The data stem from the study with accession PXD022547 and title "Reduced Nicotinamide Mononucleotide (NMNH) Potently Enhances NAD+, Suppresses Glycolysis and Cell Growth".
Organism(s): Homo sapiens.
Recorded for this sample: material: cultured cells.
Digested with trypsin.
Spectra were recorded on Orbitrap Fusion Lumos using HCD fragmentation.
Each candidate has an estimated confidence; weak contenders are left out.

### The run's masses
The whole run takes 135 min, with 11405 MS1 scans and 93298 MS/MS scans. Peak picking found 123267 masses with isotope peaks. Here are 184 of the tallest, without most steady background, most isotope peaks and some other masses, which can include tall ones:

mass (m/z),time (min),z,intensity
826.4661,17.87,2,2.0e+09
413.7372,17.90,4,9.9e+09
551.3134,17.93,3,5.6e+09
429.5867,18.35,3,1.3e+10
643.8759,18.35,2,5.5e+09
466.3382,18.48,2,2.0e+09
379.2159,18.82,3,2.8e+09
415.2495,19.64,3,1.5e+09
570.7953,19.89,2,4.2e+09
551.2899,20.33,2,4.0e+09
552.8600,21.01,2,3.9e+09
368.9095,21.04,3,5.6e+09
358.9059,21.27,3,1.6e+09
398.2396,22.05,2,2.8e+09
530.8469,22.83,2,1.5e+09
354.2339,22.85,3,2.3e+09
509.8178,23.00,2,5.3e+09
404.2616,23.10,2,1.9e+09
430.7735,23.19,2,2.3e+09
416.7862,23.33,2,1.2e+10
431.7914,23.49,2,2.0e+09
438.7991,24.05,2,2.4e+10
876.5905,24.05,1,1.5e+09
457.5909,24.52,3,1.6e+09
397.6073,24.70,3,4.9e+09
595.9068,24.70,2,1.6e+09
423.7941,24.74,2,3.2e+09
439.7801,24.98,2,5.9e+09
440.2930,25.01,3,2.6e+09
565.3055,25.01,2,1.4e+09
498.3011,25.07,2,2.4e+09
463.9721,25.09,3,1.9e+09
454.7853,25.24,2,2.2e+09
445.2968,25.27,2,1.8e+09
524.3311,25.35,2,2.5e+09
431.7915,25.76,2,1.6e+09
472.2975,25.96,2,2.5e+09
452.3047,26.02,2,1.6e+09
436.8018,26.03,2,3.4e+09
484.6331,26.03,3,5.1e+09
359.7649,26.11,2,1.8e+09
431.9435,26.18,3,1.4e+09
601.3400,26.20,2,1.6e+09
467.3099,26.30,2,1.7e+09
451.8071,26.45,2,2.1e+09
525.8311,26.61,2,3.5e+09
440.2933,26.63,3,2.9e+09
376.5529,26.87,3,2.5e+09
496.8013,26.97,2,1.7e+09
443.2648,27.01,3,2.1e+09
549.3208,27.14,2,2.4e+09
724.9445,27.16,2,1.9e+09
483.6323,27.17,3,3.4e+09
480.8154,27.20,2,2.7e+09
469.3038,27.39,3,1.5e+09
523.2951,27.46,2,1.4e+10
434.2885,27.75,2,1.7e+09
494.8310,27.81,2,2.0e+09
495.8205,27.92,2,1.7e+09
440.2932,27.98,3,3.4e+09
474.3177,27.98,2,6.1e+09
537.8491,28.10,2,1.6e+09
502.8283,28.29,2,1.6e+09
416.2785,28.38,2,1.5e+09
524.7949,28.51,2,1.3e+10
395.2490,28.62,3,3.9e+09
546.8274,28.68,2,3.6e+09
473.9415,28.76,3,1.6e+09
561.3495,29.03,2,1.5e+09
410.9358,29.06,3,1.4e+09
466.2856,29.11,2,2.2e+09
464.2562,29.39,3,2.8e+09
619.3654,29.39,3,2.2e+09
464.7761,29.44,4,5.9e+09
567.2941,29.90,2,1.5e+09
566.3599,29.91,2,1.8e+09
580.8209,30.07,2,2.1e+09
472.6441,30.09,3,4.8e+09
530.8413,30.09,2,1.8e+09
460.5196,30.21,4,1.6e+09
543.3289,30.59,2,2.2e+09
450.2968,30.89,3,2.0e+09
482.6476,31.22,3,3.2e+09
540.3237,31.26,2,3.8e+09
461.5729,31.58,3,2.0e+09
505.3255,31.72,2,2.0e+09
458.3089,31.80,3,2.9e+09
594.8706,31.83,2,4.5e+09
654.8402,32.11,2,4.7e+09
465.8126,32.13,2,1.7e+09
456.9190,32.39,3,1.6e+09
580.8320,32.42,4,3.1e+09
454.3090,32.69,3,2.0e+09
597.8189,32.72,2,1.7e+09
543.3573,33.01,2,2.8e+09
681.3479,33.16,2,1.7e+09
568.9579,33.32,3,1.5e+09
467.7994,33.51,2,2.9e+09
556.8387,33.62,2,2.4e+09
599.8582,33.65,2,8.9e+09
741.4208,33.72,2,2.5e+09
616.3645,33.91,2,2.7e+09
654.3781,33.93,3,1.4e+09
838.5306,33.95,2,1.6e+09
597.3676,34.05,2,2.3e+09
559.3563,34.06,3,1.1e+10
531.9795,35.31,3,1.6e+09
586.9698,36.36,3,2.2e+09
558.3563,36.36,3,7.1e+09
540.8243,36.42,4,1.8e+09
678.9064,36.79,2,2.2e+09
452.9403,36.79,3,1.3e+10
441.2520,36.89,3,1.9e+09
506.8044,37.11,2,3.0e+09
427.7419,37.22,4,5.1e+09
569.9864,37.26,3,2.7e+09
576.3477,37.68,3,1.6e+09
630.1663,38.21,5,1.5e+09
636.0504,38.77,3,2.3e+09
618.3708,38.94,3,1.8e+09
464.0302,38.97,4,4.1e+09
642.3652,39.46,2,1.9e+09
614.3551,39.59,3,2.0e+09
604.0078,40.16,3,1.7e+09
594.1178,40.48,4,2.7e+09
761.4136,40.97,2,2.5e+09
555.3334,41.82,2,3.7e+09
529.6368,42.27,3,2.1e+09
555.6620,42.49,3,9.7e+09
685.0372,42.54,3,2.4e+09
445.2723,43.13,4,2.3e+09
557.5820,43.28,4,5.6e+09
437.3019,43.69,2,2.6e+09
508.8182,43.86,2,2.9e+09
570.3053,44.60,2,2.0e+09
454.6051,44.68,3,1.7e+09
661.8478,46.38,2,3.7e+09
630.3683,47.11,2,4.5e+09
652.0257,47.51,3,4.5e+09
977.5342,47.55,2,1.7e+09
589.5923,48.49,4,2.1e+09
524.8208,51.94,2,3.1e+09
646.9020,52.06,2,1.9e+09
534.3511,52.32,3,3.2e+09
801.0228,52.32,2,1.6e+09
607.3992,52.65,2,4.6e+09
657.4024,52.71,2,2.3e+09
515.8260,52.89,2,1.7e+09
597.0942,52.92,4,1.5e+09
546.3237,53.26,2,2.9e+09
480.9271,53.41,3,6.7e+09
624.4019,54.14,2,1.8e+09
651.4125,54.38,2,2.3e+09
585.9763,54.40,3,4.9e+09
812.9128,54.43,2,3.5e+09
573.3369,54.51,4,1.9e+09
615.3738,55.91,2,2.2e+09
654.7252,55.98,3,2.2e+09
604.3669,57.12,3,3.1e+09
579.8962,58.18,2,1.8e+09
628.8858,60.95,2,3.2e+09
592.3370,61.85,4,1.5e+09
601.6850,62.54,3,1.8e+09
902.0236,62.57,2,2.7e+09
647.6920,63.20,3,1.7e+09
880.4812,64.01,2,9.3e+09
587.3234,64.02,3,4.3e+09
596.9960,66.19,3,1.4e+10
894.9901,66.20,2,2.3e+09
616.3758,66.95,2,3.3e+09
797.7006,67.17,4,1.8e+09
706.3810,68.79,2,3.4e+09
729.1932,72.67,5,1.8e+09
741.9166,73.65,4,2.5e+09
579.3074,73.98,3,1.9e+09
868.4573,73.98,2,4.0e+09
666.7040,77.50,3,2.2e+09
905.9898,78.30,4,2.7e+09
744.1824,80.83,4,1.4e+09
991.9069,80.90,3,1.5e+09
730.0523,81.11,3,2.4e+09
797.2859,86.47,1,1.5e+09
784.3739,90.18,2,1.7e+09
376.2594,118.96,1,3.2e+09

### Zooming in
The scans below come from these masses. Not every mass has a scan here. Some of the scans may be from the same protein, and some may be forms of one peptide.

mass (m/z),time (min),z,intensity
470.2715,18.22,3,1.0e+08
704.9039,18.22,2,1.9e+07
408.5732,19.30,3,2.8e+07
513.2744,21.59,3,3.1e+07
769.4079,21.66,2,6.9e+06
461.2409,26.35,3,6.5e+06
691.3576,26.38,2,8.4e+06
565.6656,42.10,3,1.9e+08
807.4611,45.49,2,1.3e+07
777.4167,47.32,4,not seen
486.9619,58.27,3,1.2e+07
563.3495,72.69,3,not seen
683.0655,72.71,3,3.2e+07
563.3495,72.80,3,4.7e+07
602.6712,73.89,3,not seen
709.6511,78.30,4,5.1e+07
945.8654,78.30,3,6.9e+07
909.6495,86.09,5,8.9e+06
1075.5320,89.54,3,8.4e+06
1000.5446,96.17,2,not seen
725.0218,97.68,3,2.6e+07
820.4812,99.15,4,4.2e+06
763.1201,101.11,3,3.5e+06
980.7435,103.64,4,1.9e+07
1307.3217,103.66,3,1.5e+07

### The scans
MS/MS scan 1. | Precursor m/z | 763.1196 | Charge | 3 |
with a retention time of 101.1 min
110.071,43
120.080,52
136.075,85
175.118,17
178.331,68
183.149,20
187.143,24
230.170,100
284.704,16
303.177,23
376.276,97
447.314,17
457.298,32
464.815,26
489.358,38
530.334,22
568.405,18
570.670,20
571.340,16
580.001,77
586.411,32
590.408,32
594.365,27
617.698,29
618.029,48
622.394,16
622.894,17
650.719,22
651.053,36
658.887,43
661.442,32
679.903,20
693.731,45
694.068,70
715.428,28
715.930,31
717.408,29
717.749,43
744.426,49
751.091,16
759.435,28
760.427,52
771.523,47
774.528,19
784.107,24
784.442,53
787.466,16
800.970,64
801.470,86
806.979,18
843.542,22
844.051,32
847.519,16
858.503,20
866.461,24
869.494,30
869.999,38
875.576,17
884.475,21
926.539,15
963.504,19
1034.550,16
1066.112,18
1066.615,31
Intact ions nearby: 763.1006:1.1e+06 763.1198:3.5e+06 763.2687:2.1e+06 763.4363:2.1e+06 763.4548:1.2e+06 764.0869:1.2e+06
Fragment assignments: 175.118: y1+ +R, 303.177: y2+ +Q, 759.435: y6+, 858.503: y7+ +V, 464.815: b4++, 530.334: b5++ +M, 594.365: b6++ +Q, 658.887: b7++ +E, 715.428: b8++ +L, 806.979: b10-NH3++, 230.170: cleaved tag, 715.930: b8++ isotope
Candidate: [+229.1629]-EK[+229.1629]VLMQELVTLIEQR
P(correct): 90%

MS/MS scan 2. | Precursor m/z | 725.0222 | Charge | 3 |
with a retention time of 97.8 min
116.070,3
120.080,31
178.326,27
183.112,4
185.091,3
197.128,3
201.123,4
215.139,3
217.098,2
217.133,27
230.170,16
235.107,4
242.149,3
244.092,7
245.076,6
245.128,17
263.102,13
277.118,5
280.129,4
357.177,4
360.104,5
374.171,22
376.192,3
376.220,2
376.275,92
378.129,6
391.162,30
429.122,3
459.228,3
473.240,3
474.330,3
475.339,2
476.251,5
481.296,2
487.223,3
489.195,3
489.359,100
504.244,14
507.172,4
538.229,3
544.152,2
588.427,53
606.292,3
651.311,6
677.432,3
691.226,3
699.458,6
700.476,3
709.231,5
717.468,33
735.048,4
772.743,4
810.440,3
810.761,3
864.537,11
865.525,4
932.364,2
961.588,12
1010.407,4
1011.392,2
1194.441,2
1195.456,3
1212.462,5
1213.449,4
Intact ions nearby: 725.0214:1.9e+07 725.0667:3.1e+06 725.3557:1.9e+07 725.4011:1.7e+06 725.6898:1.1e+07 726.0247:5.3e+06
Fragment assignments: none
Candidate: no peptide assigned

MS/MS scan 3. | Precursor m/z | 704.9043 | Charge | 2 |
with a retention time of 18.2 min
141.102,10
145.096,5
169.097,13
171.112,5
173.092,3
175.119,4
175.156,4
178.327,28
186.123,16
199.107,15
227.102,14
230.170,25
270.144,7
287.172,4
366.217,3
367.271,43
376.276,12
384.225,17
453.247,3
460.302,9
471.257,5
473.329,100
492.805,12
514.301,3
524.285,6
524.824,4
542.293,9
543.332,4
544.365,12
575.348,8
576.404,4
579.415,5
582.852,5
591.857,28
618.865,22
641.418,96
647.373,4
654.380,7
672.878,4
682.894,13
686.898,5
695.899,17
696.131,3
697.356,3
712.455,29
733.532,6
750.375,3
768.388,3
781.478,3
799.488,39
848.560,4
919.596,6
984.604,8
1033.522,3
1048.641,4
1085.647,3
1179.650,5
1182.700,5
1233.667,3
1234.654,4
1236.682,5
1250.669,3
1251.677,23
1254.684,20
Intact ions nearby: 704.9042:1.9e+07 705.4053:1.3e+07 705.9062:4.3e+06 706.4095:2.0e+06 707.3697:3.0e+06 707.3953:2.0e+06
Fragment assignments: 376.276: y1+ +K[+229.1629], 733.532: y2+ +K[+229.1629], 848.560: y3+ +D, 919.596: y4+ +A, 460.302: y4++, 1048.641: y5+ +E, 524.824: y5++, 575.348: y6++ +T, 618.865: y7++ +S, 654.380: y8++ +A, 173.092: b2+ +TA, 145.096: a2+, 695.899: precursor-H2O++, 230.170: cleaved tag
Candidate: TASTEADK[+229.1629]K[+229.1629]
P(correct): 90%

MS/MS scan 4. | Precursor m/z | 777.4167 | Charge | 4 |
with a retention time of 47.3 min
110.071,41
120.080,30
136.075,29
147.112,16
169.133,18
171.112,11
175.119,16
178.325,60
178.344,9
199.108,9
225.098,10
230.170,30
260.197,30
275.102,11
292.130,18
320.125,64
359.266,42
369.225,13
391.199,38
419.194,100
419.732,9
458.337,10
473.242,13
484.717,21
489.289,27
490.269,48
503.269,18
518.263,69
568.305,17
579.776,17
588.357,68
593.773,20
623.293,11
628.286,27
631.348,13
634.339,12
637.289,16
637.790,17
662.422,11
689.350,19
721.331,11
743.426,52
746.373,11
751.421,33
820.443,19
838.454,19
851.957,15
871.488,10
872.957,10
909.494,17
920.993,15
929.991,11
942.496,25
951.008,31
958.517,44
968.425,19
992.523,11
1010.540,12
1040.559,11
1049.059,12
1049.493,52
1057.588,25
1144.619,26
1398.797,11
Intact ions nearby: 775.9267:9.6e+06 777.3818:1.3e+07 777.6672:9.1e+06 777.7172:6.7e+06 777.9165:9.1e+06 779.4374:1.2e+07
Fragment assignments: 175.119: y1+ +R, 369.225: y3+ +PP, 851.957: y15++, 568.305: y15+++, 951.008: y17++ +PT, 634.339: y17+++, 1049.059: y19++ +PV, 489.289: b3+ +[+229.1629]-STA, 588.357: b4+ +V, 751.421: b5+ +Y, 838.454: b6+ +S, 909.494: b7+ +A, 1010.540: b8+ +T, 503.269: y9-H2O++, 942.496: y17-NH3++, 1040.559: y19-NH3++, 820.443: b6-H2O+, 992.523: b8-H2O+, 136.075: imm(Y), 230.170: cleaved tag
Candidate: [+229.1629]-STAVYSATPVPTPSLPERTPGNERPPR
P(correct): 90%

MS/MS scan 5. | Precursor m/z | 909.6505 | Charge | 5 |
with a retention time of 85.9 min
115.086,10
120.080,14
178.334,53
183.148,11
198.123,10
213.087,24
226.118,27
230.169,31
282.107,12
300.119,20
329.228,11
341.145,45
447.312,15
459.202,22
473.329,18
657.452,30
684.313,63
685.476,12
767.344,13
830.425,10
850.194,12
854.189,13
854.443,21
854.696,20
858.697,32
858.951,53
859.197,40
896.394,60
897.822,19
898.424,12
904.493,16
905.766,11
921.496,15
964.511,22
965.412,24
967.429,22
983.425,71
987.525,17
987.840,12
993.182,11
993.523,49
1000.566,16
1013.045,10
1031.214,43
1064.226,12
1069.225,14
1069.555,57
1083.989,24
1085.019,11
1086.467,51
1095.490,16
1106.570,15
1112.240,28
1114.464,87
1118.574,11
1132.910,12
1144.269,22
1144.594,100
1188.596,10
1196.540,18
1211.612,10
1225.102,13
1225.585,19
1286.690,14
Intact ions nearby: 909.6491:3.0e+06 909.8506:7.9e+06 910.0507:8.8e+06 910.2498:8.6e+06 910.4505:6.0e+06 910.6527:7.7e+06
Fragment assignments: 767.344: y6+, 967.429: y8+ +AE, 1095.490: y9+ +Q, 1196.540: y10+ +T, 993.182: y22+++, 1069.225: y24+++ +DL, 1144.269: y26+++ +PQ, 459.202: b3+ +[+42.0106]-MER, 684.313: b5+ +PQ, 896.394: b7+ +PD, 983.425: b8+ +S, 1114.464: b9+ +M, 965.412: b8-H2O+, 1086.467: a9+, 282.107: int PDS-H2O, 300.119: int PDS, 341.145: int QPD, 120.080: imm(F), 230.169: cleaved tag
Candidate: [+42.0106]-MERPQPDSMPQDLSEALK[+229.1629]EATK[+229.1629]EVHTQAENAEFMR
P(correct): 90%

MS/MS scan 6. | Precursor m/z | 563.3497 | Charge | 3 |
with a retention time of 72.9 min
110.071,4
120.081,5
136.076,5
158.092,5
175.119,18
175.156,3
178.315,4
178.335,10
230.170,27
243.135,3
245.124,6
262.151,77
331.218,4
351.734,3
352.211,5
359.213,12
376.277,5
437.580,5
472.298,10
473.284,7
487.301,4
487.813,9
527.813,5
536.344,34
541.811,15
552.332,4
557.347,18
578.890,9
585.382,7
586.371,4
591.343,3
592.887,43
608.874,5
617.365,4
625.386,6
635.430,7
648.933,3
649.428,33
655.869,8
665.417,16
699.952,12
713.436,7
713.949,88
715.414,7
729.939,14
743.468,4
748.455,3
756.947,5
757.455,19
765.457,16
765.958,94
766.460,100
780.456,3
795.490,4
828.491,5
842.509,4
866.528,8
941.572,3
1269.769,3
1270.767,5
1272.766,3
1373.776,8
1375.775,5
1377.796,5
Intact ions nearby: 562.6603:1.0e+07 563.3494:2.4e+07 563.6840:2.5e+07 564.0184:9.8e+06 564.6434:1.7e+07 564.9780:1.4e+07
Fragment assignments: 175.119: y1+ +R, 262.151: y2+ +S, 617.365: y5+ +LIE, 487.813: y6++ +K[+229.1629], 552.332: y7++ +E, 608.874: y8++ +L, 665.417: y9++ +L, 359.213: b1+ +[+229.1629]-E, 472.298: b2+ +L, 585.382: b3+ +L, 536.344: b5++ +EK[+229.1629], 592.887: b6++ +L, 649.428: b7++ +I, 713.949: b8++ +E, 158.092: y1-NH3+, 245.124: y2-NH3+, 748.455: b9-H2O++, 331.218: a1+, 557.347: precursor-H2O+++, 243.135: int LE, 230.170: cleaved tag
Candidate: [+229.1629]-ELLEK[+229.1629]LIESR
P(correct): 99%

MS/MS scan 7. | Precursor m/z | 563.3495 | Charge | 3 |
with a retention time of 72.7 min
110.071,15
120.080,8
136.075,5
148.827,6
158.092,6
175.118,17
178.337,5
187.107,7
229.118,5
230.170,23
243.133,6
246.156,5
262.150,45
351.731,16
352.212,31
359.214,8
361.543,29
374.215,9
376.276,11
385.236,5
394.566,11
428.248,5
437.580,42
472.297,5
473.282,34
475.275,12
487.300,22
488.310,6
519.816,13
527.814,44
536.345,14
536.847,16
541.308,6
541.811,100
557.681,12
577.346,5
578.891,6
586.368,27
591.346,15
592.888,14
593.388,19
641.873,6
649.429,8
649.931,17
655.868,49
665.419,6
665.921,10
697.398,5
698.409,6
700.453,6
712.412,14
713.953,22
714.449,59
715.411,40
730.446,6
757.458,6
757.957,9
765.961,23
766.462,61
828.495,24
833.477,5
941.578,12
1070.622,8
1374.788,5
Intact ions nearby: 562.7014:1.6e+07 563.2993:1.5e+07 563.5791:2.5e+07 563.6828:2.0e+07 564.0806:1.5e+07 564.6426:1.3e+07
Same precursor as scan 6 and at about the same time. Shared peaks include scan 6's b2+, b5++, b6++, b7++, b8++, y1+, y2+ and y9++.
Fragment assignments: 175.118: y1+ +R, 262.150: y2+ +S, 665.419: y9++, 359.214: b1+ +[+229.1629]-E, 472.297: b2+ +L, 536.345: b5++ +LEK[+229.1629], 592.888: b6++ +L, 649.429: b7++ +I, 713.953: b8++ +E, 757.458: b9++ +S, 158.092: y1-NH3+, 557.681: precursor-NH3+++, 230.170: cleaved tag, 536.847: b5++ isotope, 593.388: b6++ isotope, 757.957: b9++ isotope
Candidate: [+229.1629]-ELLEK[+229.1629]LIESR
P(correct): 90%

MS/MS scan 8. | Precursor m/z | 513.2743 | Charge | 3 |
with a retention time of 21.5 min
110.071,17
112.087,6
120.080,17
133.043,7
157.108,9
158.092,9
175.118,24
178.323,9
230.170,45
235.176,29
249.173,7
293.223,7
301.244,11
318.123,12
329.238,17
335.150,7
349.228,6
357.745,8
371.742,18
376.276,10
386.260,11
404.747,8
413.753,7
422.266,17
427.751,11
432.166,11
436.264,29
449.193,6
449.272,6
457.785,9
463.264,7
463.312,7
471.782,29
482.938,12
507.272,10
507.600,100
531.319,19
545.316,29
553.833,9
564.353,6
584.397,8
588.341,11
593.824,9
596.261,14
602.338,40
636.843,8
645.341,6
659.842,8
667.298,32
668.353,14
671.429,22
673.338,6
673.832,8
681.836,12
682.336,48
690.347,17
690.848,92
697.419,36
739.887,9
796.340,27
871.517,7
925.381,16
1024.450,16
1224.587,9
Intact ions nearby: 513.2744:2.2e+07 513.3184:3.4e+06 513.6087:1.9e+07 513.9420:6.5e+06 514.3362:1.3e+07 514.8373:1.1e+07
Fragment assignments: 175.118: y1+ +R, 335.150: y2+ +C[+57.0215], 449.193: y3+ +N, 596.261: y4+ +F, 667.298: y5+ +A, 796.340: y6+ +E, 925.381: y7+ +E, 1024.450: y8+ +V, 371.742: b4++, 871.517: b5+ +E, 436.264: b5++, 471.782: b6++ +A, 545.316: b7++ +F, 602.338: b8++ +N, 157.108: y1-H2O+, 158.092: y1-NH3+, 318.123: y2-NH3+, 432.166: y3-NH3+, 249.173: b2-NH3++, 427.751: b5-NH3++, 463.264: b6-NH3++, 593.824: b8-NH3++, 507.272: precursor-H2O+++, 507.600: precursor-NH3+++, 112.087: imm(R-NH3), 120.080: imm(F), 133.043: imm(C(cam)), 230.170: cleaved tag
Candidate: RK[+229.1629]VEEAFNC[+57.0215]R
P(correct): 99%

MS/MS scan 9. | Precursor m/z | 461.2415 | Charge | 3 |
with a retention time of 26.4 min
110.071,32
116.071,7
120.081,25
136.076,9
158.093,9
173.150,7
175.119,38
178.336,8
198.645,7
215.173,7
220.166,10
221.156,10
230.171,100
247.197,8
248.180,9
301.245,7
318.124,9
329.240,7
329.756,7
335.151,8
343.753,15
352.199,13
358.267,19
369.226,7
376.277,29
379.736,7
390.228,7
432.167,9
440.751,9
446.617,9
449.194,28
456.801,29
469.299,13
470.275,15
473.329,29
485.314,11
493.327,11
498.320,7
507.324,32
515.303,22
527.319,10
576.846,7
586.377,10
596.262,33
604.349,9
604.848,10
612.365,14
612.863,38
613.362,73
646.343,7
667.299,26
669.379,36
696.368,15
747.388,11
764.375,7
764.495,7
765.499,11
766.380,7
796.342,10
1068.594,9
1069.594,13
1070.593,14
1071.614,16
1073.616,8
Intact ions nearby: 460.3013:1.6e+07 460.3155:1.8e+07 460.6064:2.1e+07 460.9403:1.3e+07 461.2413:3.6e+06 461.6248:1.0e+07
Relative to scan 8, the neutral mass is about 156.10 Da lighter. Shared peaks include scan 8's y1+, y2+, y3+, y4+, y5+ and y6+.
Fragment assignments: 175.119: y1+ +R, 335.151: y2+ +C[+57.0215], 449.194: y3+ +N, 596.262: y4+ +F, 667.299: y5+ +A, 796.342: y6+ +E, 358.267: b1+ +[+229.1629]-K, 586.377: b3+ +VE, 158.093: y1-NH3+, 318.124: y2-NH3+, 432.167: y3-NH3+, 220.166: b2-H2O++, 120.081: imm(F), 230.171: cleaved tag
Candidate: [+229.1629]-KVEEAFNC[+57.0215]R
P(correct): 75%
Other candidates: K[+229.1629]VEEAFNC[+57.0215]R (prob. 20%)

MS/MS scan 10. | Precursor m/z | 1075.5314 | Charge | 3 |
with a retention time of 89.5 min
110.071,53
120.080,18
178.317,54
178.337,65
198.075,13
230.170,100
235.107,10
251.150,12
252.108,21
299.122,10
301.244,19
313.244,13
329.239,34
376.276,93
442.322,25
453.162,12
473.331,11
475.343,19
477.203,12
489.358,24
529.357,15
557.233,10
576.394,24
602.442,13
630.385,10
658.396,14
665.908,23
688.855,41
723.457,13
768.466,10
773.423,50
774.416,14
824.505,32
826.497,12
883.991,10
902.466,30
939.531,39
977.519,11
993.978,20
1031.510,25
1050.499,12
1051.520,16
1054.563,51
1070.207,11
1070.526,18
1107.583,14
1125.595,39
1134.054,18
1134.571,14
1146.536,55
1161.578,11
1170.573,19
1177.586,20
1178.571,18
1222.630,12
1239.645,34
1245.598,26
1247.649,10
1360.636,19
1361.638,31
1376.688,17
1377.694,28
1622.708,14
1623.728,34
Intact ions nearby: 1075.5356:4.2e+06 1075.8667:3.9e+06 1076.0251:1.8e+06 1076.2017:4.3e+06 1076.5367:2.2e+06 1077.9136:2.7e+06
Fragment assignments: none
Candidate: unidentified

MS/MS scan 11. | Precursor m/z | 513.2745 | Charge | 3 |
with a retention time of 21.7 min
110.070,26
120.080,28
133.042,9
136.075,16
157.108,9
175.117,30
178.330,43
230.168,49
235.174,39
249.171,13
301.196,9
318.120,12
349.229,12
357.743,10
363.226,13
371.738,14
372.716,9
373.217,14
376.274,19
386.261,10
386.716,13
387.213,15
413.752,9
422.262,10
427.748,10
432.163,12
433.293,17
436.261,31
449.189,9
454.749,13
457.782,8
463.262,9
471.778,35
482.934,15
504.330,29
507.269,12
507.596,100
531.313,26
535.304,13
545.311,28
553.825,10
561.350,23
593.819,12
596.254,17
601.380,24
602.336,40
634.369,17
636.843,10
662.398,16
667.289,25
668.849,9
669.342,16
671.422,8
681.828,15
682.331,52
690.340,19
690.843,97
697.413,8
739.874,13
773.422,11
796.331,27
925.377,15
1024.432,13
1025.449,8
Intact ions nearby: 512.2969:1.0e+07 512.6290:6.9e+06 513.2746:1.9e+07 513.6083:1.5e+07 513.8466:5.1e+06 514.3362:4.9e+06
The same precursor as scan 8 and at about the same time. The peaks in common include scan 8's b8++, y1+, y3+, y4+, y5+, y6+, y7+ and y8+.
Fragment assignments: 175.117: y1+ +R, 449.189: y3+ +NC[+57.0215], 596.254: y4+ +F, 667.289: y5+ +A, 796.331: y6+ +E, 925.377: y7+ +E, 1024.432: y8+ +V, 371.738: b4++, 436.261: b5++ +E, 471.778: b6++ +A, 545.311: b7++ +F, 602.336: b8++ +N, 157.108: y1-H2O+, 318.120: y2-NH3+, 432.163: y3-NH3+, 249.171: b2-NH3++, 363.226: b4-NH3++, 427.748: b5-NH3++, 463.262: b6-NH3++, 593.819: b8-NH3++, 507.269: precursor-H2O+++, 507.596: precursor-NH3+++, 120.080: imm(F), 133.042: imm(C(cam)), 230.168: cleaved tag
Candidate: RK[+229.1629]VEEAFNC[+57.0215]R
P(correct): 99%

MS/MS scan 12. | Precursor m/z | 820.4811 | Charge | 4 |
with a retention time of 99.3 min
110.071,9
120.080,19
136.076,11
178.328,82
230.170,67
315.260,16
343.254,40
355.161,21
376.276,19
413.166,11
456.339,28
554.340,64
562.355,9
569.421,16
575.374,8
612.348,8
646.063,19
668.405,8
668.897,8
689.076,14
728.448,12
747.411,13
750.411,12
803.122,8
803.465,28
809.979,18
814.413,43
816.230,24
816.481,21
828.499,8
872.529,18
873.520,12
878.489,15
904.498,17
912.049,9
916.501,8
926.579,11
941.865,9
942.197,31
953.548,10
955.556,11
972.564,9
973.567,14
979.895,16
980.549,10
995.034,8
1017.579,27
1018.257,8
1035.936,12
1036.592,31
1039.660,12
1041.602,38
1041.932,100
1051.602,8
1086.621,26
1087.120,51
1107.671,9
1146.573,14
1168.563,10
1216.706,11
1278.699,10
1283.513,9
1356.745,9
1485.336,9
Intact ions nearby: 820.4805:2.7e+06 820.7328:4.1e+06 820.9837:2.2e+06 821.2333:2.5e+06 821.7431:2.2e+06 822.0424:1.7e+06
Fragment assignments: 376.276: y1+ +K[+229.1629], 562.355: y2+ +W, 750.411: y4+ +GM, 1107.671: y5+ +K[+229.1629], 554.340: y5++, 668.405: y7++ +ID, 803.122: y14+++, 941.865: y18+++, 343.254: b1+ +[+229.1629]-L, 456.339: b2+ +I, 569.421: b3+ +L, 872.529: b6+ +STD, 973.567: b7+ +T, 972.564: b13++, 1086.621: b15++ +ID, 955.556: b7-H2O+, 315.260: a1+, 816.230: precursor-NH3++++, 230.170: cleaved tag, 816.481: precursor-NH3++++ isotope, 1087.120: b15++ isotope
Candidate: [+229.1629]-LILSTDTLEELK[+229.1629]EIDK[+229.1629]GMWK[+229.1629]
P(correct): 99%

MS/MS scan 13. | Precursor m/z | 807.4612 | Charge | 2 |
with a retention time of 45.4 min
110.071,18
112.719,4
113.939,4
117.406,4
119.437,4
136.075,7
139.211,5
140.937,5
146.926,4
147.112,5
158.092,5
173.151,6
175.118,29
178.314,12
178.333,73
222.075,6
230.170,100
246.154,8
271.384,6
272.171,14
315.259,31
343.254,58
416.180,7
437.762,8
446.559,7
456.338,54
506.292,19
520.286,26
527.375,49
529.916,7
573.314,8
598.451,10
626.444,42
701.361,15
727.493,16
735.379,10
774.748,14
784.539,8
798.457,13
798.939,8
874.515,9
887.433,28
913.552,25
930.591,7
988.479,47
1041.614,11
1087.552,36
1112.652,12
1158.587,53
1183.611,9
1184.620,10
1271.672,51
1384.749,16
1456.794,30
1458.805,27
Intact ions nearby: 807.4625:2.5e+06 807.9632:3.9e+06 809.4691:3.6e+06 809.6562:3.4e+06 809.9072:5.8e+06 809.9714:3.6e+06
Fragment assignments: 175.118: y1+ +R, 246.154: y2+ +A, 573.314: y5+ +AQQ, 887.433: y8+ +GEQ, 988.479: y9+ +T, 1087.552: y10+ +V, 1158.587: y11+ +A, 1271.672: y12+ +L, 343.254: b1+ +[+229.1629]-L, 456.338: b2+ +L, 527.375: b3+ +A, 626.444: b4+ +V, 727.493: b5+ +T, 913.552: b7+ +GE, 1041.614: b8+ +Q, 1112.652: b9+ +A, 158.092: y1-NH3+, 315.259: a1+, 598.451: a4+, 798.457: precursor-H2O++, 416.180: int TGEQ, 230.170: cleaved tag
Candidate: [+229.1629]-LLAVTGEQAQQAR
P(correct): 99%

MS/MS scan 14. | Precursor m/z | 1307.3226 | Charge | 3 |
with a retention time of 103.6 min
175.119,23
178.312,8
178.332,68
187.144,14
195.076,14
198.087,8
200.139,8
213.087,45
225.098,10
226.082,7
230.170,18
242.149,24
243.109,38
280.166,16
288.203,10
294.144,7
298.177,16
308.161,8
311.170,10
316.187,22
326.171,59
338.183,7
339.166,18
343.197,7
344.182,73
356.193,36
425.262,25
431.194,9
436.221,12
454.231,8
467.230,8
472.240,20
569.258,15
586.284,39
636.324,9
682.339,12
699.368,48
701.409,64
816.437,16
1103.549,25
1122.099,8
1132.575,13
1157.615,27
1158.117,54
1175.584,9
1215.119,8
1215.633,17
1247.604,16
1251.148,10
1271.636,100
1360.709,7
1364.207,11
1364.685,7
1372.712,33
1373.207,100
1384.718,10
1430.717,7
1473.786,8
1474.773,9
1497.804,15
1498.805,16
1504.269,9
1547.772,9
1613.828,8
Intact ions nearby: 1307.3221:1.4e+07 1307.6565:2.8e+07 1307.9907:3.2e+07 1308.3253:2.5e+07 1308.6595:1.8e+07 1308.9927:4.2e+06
Fragment assignments: 175.119: y1+ +R, 288.203: y2+ +I, 425.262: y3+ +H, 701.409: y5+ +YI, 816.437: y6+ +D, 1103.549: y9+ +GTE, 1271.636: y11+ +PA, 636.324: y11++, 1384.718: y12+ +L, 1497.804: y13+ +L, 1122.099: y18++, 1157.615: y19++ +A, 1215.119: y20++ +D, 1372.712: y23++ +PFA, 344.182: b3+ +[+42.0106]-STI, 472.240: b4+ +Q, 586.284: b5+ +N, 699.368: b6+ +L, 1364.207: y23-NH3++, 213.087: b2-H2O+, 326.171: b3-H2O+, 454.231: b4-H2O+, 569.258: b5-NH3+, 682.339: b6-NH3+, 1364.685: b23-H2O++, 316.187: a3+, 242.149: int IQ, 243.109: int QN, 343.197: int TIQ, 356.193: int IQN, 431.194: int DPFA, 230.170: cleaved tag, 1158.117: y19++ isotope, 1373.207: y23++ isotope, 1498.805: y13+ isotope
Candidate: [+42.0106]-STIQNLQSFDPFADATK[+229.1629]GDDLLPAGTEDYIHIR
P(correct): 99%

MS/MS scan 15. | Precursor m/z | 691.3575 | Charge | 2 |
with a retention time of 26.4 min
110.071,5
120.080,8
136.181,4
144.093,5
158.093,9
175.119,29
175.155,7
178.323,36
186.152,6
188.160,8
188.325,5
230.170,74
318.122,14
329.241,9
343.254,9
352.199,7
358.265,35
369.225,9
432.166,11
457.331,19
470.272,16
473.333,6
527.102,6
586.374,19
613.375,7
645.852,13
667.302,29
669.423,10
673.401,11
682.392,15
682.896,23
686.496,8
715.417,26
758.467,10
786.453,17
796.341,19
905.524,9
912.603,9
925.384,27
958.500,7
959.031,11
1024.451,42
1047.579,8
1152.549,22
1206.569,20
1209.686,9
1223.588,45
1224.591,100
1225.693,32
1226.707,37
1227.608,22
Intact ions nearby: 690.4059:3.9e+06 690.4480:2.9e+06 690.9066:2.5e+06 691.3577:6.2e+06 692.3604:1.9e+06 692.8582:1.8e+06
Compared with scan 8, the neutral mass is about 156.10 Da lighter. Recurring here: that scan's y1+, y5+, y6+, y7+ and y8+. Shifted by that mass: scan 8's b5+ to 715.417 (b4+ here).
Fragment assignments: 175.119: y1+ +R, 667.302: y5+, 796.341: y6+ +E, 925.384: y7+ +E, 1024.451: y8+ +V, 358.265: b1+ +[+229.1629]-K, 457.331: b2+ +V, 586.374: b3+ +E, 715.417: b4+ +E, 786.453: b5+ +A, 1047.579: b7+ +FN, 158.093: y1-NH3+, 318.122: y2-NH3+, 432.166: y3-NH3+, 120.080: imm(F), 230.170: cleaved tag
Candidate: [+229.1629]-KVEEAFNC[+57.0215]R
P(correct): 65%
Other candidates: K[+229.1629]VEEAFNC[+57.0215]R (prob. 30%)

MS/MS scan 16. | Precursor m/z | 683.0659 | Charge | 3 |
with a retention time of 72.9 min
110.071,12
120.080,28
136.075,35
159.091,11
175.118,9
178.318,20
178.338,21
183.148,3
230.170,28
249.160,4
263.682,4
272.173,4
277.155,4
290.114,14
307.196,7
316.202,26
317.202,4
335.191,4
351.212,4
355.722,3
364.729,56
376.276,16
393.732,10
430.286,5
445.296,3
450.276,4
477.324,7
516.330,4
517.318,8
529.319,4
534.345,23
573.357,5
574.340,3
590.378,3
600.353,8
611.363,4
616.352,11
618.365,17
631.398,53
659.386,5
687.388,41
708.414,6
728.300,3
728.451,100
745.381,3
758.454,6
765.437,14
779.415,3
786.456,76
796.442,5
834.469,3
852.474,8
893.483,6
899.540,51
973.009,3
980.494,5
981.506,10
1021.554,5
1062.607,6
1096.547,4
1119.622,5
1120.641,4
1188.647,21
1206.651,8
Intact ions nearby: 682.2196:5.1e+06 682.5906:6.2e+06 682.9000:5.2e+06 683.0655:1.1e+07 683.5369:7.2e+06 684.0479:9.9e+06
Fragment assignments: 376.276: y1+ +K[+229.1629], 477.324: y2+ +T, 534.345: y3+ +G, 631.398: y4+ +P, 316.202: y4++, 728.451: y5+ +P, 364.729: y5++, 529.319: b3+ +[+229.1629]-GLE, 616.352: b4+ +S, 687.388: b5+ +A, 786.456: b6+ +V, 899.540: b7+ +I, 1062.607: b8+ +Y, 1119.622: b9+ +G, 1206.651: b10+ +S, 516.330: y3-H2O+, 517.318: y3-NH3+, 307.196: y4-H2O++, 355.722: y5-H2O++, 1188.647: b10-H2O+, 249.160: int IY-CO, 277.155: int IY, 136.075: imm(Y), 230.170: cleaved tag
Candidate: [+229.1629]-GLESAVIYGSLPPGTK[+229.1629]
P(correct): 99%

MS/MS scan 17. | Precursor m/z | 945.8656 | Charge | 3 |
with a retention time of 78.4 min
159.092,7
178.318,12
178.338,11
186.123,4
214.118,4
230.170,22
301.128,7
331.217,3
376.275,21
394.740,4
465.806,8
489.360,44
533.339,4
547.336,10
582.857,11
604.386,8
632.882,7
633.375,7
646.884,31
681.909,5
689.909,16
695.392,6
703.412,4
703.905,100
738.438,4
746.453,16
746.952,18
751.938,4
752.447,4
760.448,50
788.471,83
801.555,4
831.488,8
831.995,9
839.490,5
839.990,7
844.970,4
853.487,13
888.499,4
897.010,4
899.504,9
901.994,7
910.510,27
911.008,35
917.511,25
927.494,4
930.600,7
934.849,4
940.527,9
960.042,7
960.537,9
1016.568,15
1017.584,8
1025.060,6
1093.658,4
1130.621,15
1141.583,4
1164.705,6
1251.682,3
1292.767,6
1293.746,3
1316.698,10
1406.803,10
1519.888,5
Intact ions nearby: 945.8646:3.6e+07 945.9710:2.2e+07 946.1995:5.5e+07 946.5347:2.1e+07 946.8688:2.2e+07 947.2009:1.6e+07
Fragment assignments: 376.275: y1+ +K[+229.1629], 489.360: y2+ +L, 604.386: y3+ +D, 788.471: y5+ +PS, 394.740: y5++, 917.511: y6+ +E, 1130.621: y8+ +NV, 1316.698: y9+ +W, 331.217: b1+ +[+229.1629]-T, 801.555: b3+ +IK[+229.1629], 930.600: b4+ +E, 465.806: b4++, 1093.658: b5+ +Y, 547.336: b5++, 1164.705: b6+ +A, 582.857: b6++, 1292.767: b7+ +Q, 646.884: b7++, 1406.803: b8+ +N, 703.905: b8++, 1519.888: b9+ +I, 760.448: b9++, 853.487: b10++ +W, 910.510: b11++ +N, 960.042: b12++ +V, 899.504: y6-H2O+, 695.392: b8-NH3++, 751.938: b9-NH3++, 844.970: b10-NH3++, 901.994: b11-NH3++, 186.123: int NV-CO, 214.118: int NV, 301.128: int WN, 159.092: imm(W), 230.170: cleaved tag, 911.008: b11++ isotope, 960.537: b12++ isotope
Candidate: [+229.1629]-TIK[+229.1629]EYAQNIWNVEPSDLK[+229.1629]
P(correct): 99%

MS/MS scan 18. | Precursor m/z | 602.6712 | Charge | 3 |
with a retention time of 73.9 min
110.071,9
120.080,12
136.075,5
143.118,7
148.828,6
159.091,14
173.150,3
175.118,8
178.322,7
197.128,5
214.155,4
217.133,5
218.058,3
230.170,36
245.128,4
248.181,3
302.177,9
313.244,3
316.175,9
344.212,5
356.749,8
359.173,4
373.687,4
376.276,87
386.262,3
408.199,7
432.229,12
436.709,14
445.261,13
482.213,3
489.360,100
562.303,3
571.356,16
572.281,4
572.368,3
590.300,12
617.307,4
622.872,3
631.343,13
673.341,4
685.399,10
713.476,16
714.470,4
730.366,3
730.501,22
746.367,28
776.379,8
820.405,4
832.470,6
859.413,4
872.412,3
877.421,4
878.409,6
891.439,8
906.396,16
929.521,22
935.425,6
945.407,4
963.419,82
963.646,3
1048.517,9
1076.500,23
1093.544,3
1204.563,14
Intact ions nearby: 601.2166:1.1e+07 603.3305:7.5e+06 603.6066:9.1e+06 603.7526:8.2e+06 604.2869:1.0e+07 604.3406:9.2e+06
Fragment assignments: 376.276: y1+ +K[+229.1629], 489.360: y2+ +L, 730.501: y4+ +QI, 344.212: b1+ +[+229.1629]-N, 445.261: b2+ +T, 631.343: b3+ +W, 746.367: b4+ +D, 906.396: b5+ +C[+57.0215], 963.419: b6+ +G, 1076.500: b7+ +L, 1204.563: b8+ +Q, 713.476: y4-NH3+, 945.407: b6-H2O+, 878.409: a5+, 935.425: a6+, 218.058: int C[+57.0215]G, 159.091: imm(W), 230.170: cleaved tag
Candidate: [+229.1629]-NTWDC[+57.0215]GLQILK[+229.1629]
P(correct): 99%

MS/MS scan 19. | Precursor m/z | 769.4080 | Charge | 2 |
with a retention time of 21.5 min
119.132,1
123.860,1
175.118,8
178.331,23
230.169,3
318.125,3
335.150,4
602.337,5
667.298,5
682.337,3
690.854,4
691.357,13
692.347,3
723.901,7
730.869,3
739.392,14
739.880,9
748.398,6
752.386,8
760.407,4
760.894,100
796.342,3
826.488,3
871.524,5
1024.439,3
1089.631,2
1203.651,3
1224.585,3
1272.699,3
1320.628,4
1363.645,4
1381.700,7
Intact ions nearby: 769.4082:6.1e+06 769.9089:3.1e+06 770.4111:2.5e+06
Same neutral mass as scan 11, in a different charge state and at about the same time. Shared peaks include that scan's b8++, y1+, y5+, y6+ and y8+.
Fragment assignments: 175.118: y1+ +R, 335.150: y2+ +C[+57.0215], 667.298: y5+ +AFN, 796.342: y6+ +E, 1024.439: y8+ +VE, 1381.700: y9+ +K[+229.1629], 691.357: y9++, 871.524: b5+, 1089.631: b7+ +AF, 1203.651: b8+ +N, 602.337: b8++, 318.125: y2-NH3+, 760.407: precursor-H2O++, 760.894: precursor-NH3++, 230.169: cleaved tag
Candidate: RK[+229.1629]VEEAFNC[+57.0215]R
P(correct): 99%

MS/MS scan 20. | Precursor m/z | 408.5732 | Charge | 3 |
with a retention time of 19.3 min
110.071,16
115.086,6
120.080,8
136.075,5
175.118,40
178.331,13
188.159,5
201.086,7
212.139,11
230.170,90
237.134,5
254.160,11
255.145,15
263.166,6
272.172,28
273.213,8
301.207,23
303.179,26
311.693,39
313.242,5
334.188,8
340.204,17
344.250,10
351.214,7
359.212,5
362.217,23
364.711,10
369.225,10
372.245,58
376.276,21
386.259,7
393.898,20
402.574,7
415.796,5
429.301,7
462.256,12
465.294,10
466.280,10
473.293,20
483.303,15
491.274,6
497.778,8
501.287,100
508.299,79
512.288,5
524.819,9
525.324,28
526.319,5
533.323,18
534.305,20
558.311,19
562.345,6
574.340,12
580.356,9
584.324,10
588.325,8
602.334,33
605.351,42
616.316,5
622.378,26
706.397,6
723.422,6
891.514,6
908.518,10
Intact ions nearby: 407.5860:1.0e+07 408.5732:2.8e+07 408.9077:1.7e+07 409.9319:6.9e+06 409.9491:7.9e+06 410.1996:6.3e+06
Fragment assignments: 175.118: y1+ +R, 272.172: y2+ +P, 525.324: y4+ +PR, 263.166: y4++, 622.378: y5+ +P, 311.693: y5++, 723.422: y6+ +T, 362.217: y6++, 462.256: y8++ +AE, 301.207: b1+ +[+229.1629]-A, 372.245: b2+ +A, 501.287: b3+ +E, 602.334: b4+ +T, 254.160: y2-H2O+, 255.145: y2-NH3+, 508.299: y4-NH3+, 605.351: y5-NH3+, 303.179: y5-NH3++, 706.397: y6-NH3+, 584.324: b4-H2O+, 273.213: a1+, 344.250: a2+, 473.293: a3+, 574.340: a4+, 402.574: precursor-H2O+++, 201.086: int AE, 351.214: int PPR, 230.170: cleaved tag
Candidate: [+229.1629]-AAETPPRPR
P(correct): 99%

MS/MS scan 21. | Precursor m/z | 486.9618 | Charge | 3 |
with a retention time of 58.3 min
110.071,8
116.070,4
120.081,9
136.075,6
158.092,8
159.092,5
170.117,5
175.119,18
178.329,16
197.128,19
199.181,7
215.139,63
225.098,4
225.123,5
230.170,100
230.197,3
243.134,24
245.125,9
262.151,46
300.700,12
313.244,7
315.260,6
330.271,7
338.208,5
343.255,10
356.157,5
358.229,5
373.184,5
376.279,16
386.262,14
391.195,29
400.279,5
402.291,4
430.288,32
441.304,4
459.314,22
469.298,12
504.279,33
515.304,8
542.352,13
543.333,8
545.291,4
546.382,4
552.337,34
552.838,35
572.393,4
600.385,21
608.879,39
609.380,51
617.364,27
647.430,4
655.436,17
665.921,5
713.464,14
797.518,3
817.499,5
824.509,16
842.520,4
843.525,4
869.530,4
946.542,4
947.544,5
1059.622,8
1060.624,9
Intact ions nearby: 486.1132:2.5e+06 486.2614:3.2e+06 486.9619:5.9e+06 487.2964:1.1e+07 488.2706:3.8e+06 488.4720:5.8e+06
Relative to scan 7, this peptide measures about 229.16 Da lighter. The peaks in common include that scan's y1+ and y2+. Moved by the same mass: scan 7's b2+ to 243.134.
Fragment assignments: 175.119: y1+ +R, 262.151: y2+ +S, 391.195: y3+ +E, 504.279: y4+ +I, 617.364: y5+ +L, 552.337: y7++ +EK[+229.1629], 608.879: y8++ +L, 243.134: b2+ +EL, 842.520: b5+ +LEK[+229.1629], 158.092: y1-NH3+, 245.125: y2-NH3+, 373.184: y3-H2O+, 543.333: y7-H2O++, 225.123: b2-H2O+, 338.208: b3-H2O+, 824.509: b5-H2O+, 469.298: b6-H2O++, 215.139: a2+, 230.170: cleaved tag, 552.838: y7++ isotope, 609.380: y8++ isotope, 843.525: b5+ isotope
Candidate: ELLEK[+229.1629]LIESR
P(correct): 99%

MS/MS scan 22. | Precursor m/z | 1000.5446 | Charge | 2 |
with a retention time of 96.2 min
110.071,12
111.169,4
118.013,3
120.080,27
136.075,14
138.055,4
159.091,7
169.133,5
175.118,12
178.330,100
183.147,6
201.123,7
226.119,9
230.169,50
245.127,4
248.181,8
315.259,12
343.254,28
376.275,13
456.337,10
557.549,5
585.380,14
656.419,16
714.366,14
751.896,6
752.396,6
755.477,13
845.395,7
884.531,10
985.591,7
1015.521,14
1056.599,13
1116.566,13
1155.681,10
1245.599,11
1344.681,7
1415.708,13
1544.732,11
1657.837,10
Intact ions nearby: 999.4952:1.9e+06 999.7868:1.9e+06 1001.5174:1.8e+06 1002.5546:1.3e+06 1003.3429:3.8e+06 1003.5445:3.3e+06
Fragment assignments: 175.118: y1+ +R, 714.366: y5+, 845.395: y6+ +M, 1015.521: y8+ +AV, 1116.566: y9+ +T, 1245.599: y10+ +E, 1344.681: y11+ +V, 1415.708: y12+ +A, 1544.732: y13+ +E, 1657.837: y14+ +I, 343.254: b1+ +[+229.1629]-L, 456.337: b2+ +I, 585.380: b3+ +E, 656.419: b4+ +A, 755.477: b5+ +V, 884.531: b6+ +E, 985.591: b7+ +T, 1056.599: b8+ +A, 1155.681: b9+ +V, 315.259: a1+, 226.119: int PQ, 159.091: imm(W), 230.169: cleaved tag
Candidate: [+229.1629]-LIEAVETAVMPQWQR
P(correct): 99%

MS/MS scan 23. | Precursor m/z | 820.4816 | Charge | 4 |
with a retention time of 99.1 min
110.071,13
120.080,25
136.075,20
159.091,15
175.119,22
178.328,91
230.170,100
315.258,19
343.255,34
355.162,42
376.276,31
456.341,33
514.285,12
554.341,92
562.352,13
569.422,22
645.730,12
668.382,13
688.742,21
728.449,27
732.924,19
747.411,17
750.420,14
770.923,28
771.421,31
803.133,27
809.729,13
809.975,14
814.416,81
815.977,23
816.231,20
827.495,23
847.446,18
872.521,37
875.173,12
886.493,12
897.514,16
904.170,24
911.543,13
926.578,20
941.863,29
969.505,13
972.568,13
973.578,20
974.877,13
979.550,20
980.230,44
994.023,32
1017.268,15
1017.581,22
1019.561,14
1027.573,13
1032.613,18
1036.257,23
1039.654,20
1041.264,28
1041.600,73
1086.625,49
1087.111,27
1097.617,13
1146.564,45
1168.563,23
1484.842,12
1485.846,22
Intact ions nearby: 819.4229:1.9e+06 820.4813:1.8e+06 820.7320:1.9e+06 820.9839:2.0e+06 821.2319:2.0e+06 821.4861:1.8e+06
The same precursor as scan 12 and at about the same time. Recurring here: that scan's b13++, b15++, y1+, y2+, y4+, y5++, y14+++ and y18+++.
Fragment assignments: 376.276: y1+ +K[+229.1629], 562.352: y2+ +W, 750.420: y4+ +GM, 554.341: y5++ +K[+229.1629], 732.924: y8++ +EID, 911.543: y9++ +K[+229.1629], 645.730: y10+++ +L, 1032.613: y11++ +E, 688.742: y11+++, 803.133: y14+++ +TLE, 904.170: y17+++ +STD, 941.863: y18+++ +L, 979.550: y19+++ +I, 343.255: b1+ +[+229.1629]-L, 456.341: b2+ +I, 569.422: b3+ +L, 872.521: b6+ +STD, 973.578: b7+ +T, 972.568: b13++, 1086.625: b15++ +ID, 315.258: a1+, 815.977: precursor-H2O++++, 816.231: precursor-NH3++++, 159.091: imm(W), 230.170: cleaved tag
Candidate: [+229.1629]-LILSTDTLEELK[+229.1629]EIDK[+229.1629]GMWK[+229.1629]
P(correct): 99%

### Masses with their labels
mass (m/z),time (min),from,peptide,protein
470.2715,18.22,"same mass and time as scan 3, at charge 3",TASTEADK[+229.1629]K[+229.1629],THOP1
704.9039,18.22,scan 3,TASTEADK[+229.1629]K[+229.1629],THOP1
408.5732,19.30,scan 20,[+229.1629]-AAETPPRPR,MAP2K1
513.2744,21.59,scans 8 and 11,RK[+229.1629]VEEAFNC[+57.0215]R,THOP1
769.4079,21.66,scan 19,RK[+229.1629]VEEAFNC[+57.0215]R,THOP1
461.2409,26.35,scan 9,[+229.1629]-KVEEAFNC[+57.0215]R (site uncertain),THOP1
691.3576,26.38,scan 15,[+229.1629]-KVEEAFNC[+57.0215]R (site uncertain),THOP1
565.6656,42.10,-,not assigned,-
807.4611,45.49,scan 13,[+229.1629]-LLAVTGEQAQQAR,AARS2
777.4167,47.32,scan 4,[+229.1629]-STAVYSATPVPTPSLPERTPGNERPPR,MRPS35
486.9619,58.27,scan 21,ELLEK[+229.1629]LIESR,THOP1
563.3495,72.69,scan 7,[+229.1629]-ELLEK[+229.1629]LIESR,THOP1
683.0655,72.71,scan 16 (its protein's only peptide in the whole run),[+229.1629]-GLESAVIYGSLPPGTK[+229.1629],SUPV3L1 (rests on one peptide)
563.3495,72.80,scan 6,[+229.1629]-ELLEK[+229.1629]LIESR,THOP1
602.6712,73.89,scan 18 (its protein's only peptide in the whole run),[+229.1629]-NTWDC[+57.0215]GLQILK[+229.1629],SLC25A1 (rests on one peptide)
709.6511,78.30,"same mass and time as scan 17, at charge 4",[+229.1629]-TIK[+229.1629]EYAQNIWNVEPSDLK[+229.1629],PYGL
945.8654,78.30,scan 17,[+229.1629]-TIK[+229.1629]EYAQNIWNVEPSDLK[+229.1629],PYGL
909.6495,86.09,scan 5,[+42.0106]-MERPQPDSMPQDLSEALK[+229.1629]EATK[+229.1629]EVHTQAENAEFMR,HMOX1
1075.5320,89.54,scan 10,not assigned,-
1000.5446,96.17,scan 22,[+229.1629]-LIEAVETAVMPQWQR,AARS2
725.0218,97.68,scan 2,not assigned,-
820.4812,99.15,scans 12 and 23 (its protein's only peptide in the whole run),[+229.1629]-LILSTDTLEELK[+229.1629]EIDK[+229.1629]GMWK[+229.1629],UQCC2 (rests on one peptide)
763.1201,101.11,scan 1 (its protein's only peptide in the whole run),[+229.1629]-EK[+229.1629]VLMQELVTLIEQR,MICALL1 (rests on one peptide)
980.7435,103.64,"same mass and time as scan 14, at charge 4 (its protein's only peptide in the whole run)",[+42.0106]-STIQNLQSFDPFADATK[+229.1629]GDDLLPAGTEDYIHIR,EIF1B (rests on one peptide)
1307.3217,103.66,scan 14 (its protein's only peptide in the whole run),[+42.0106]-STIQNLQSFDPFADATK[+229.1629]GDDLLPAGTEDYIHIR,EIF1B (rests on one peptide)

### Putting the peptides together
- Scans 3, 6, 7, 8, 9, 11, 15, 19 and 21: 4 peptides of Thimet oligopeptidase (THOP1, P52888). These scans cover residues 96-104, 238-247 and 534-543 of its 689 residues.
- Scans 13 and 22: 2 peptides of Alanine--tRNA ligase, mitochondrial (AARS2, Q5JTZ9). These scans cover residues 778-790 and 827-841 of its 985 residues.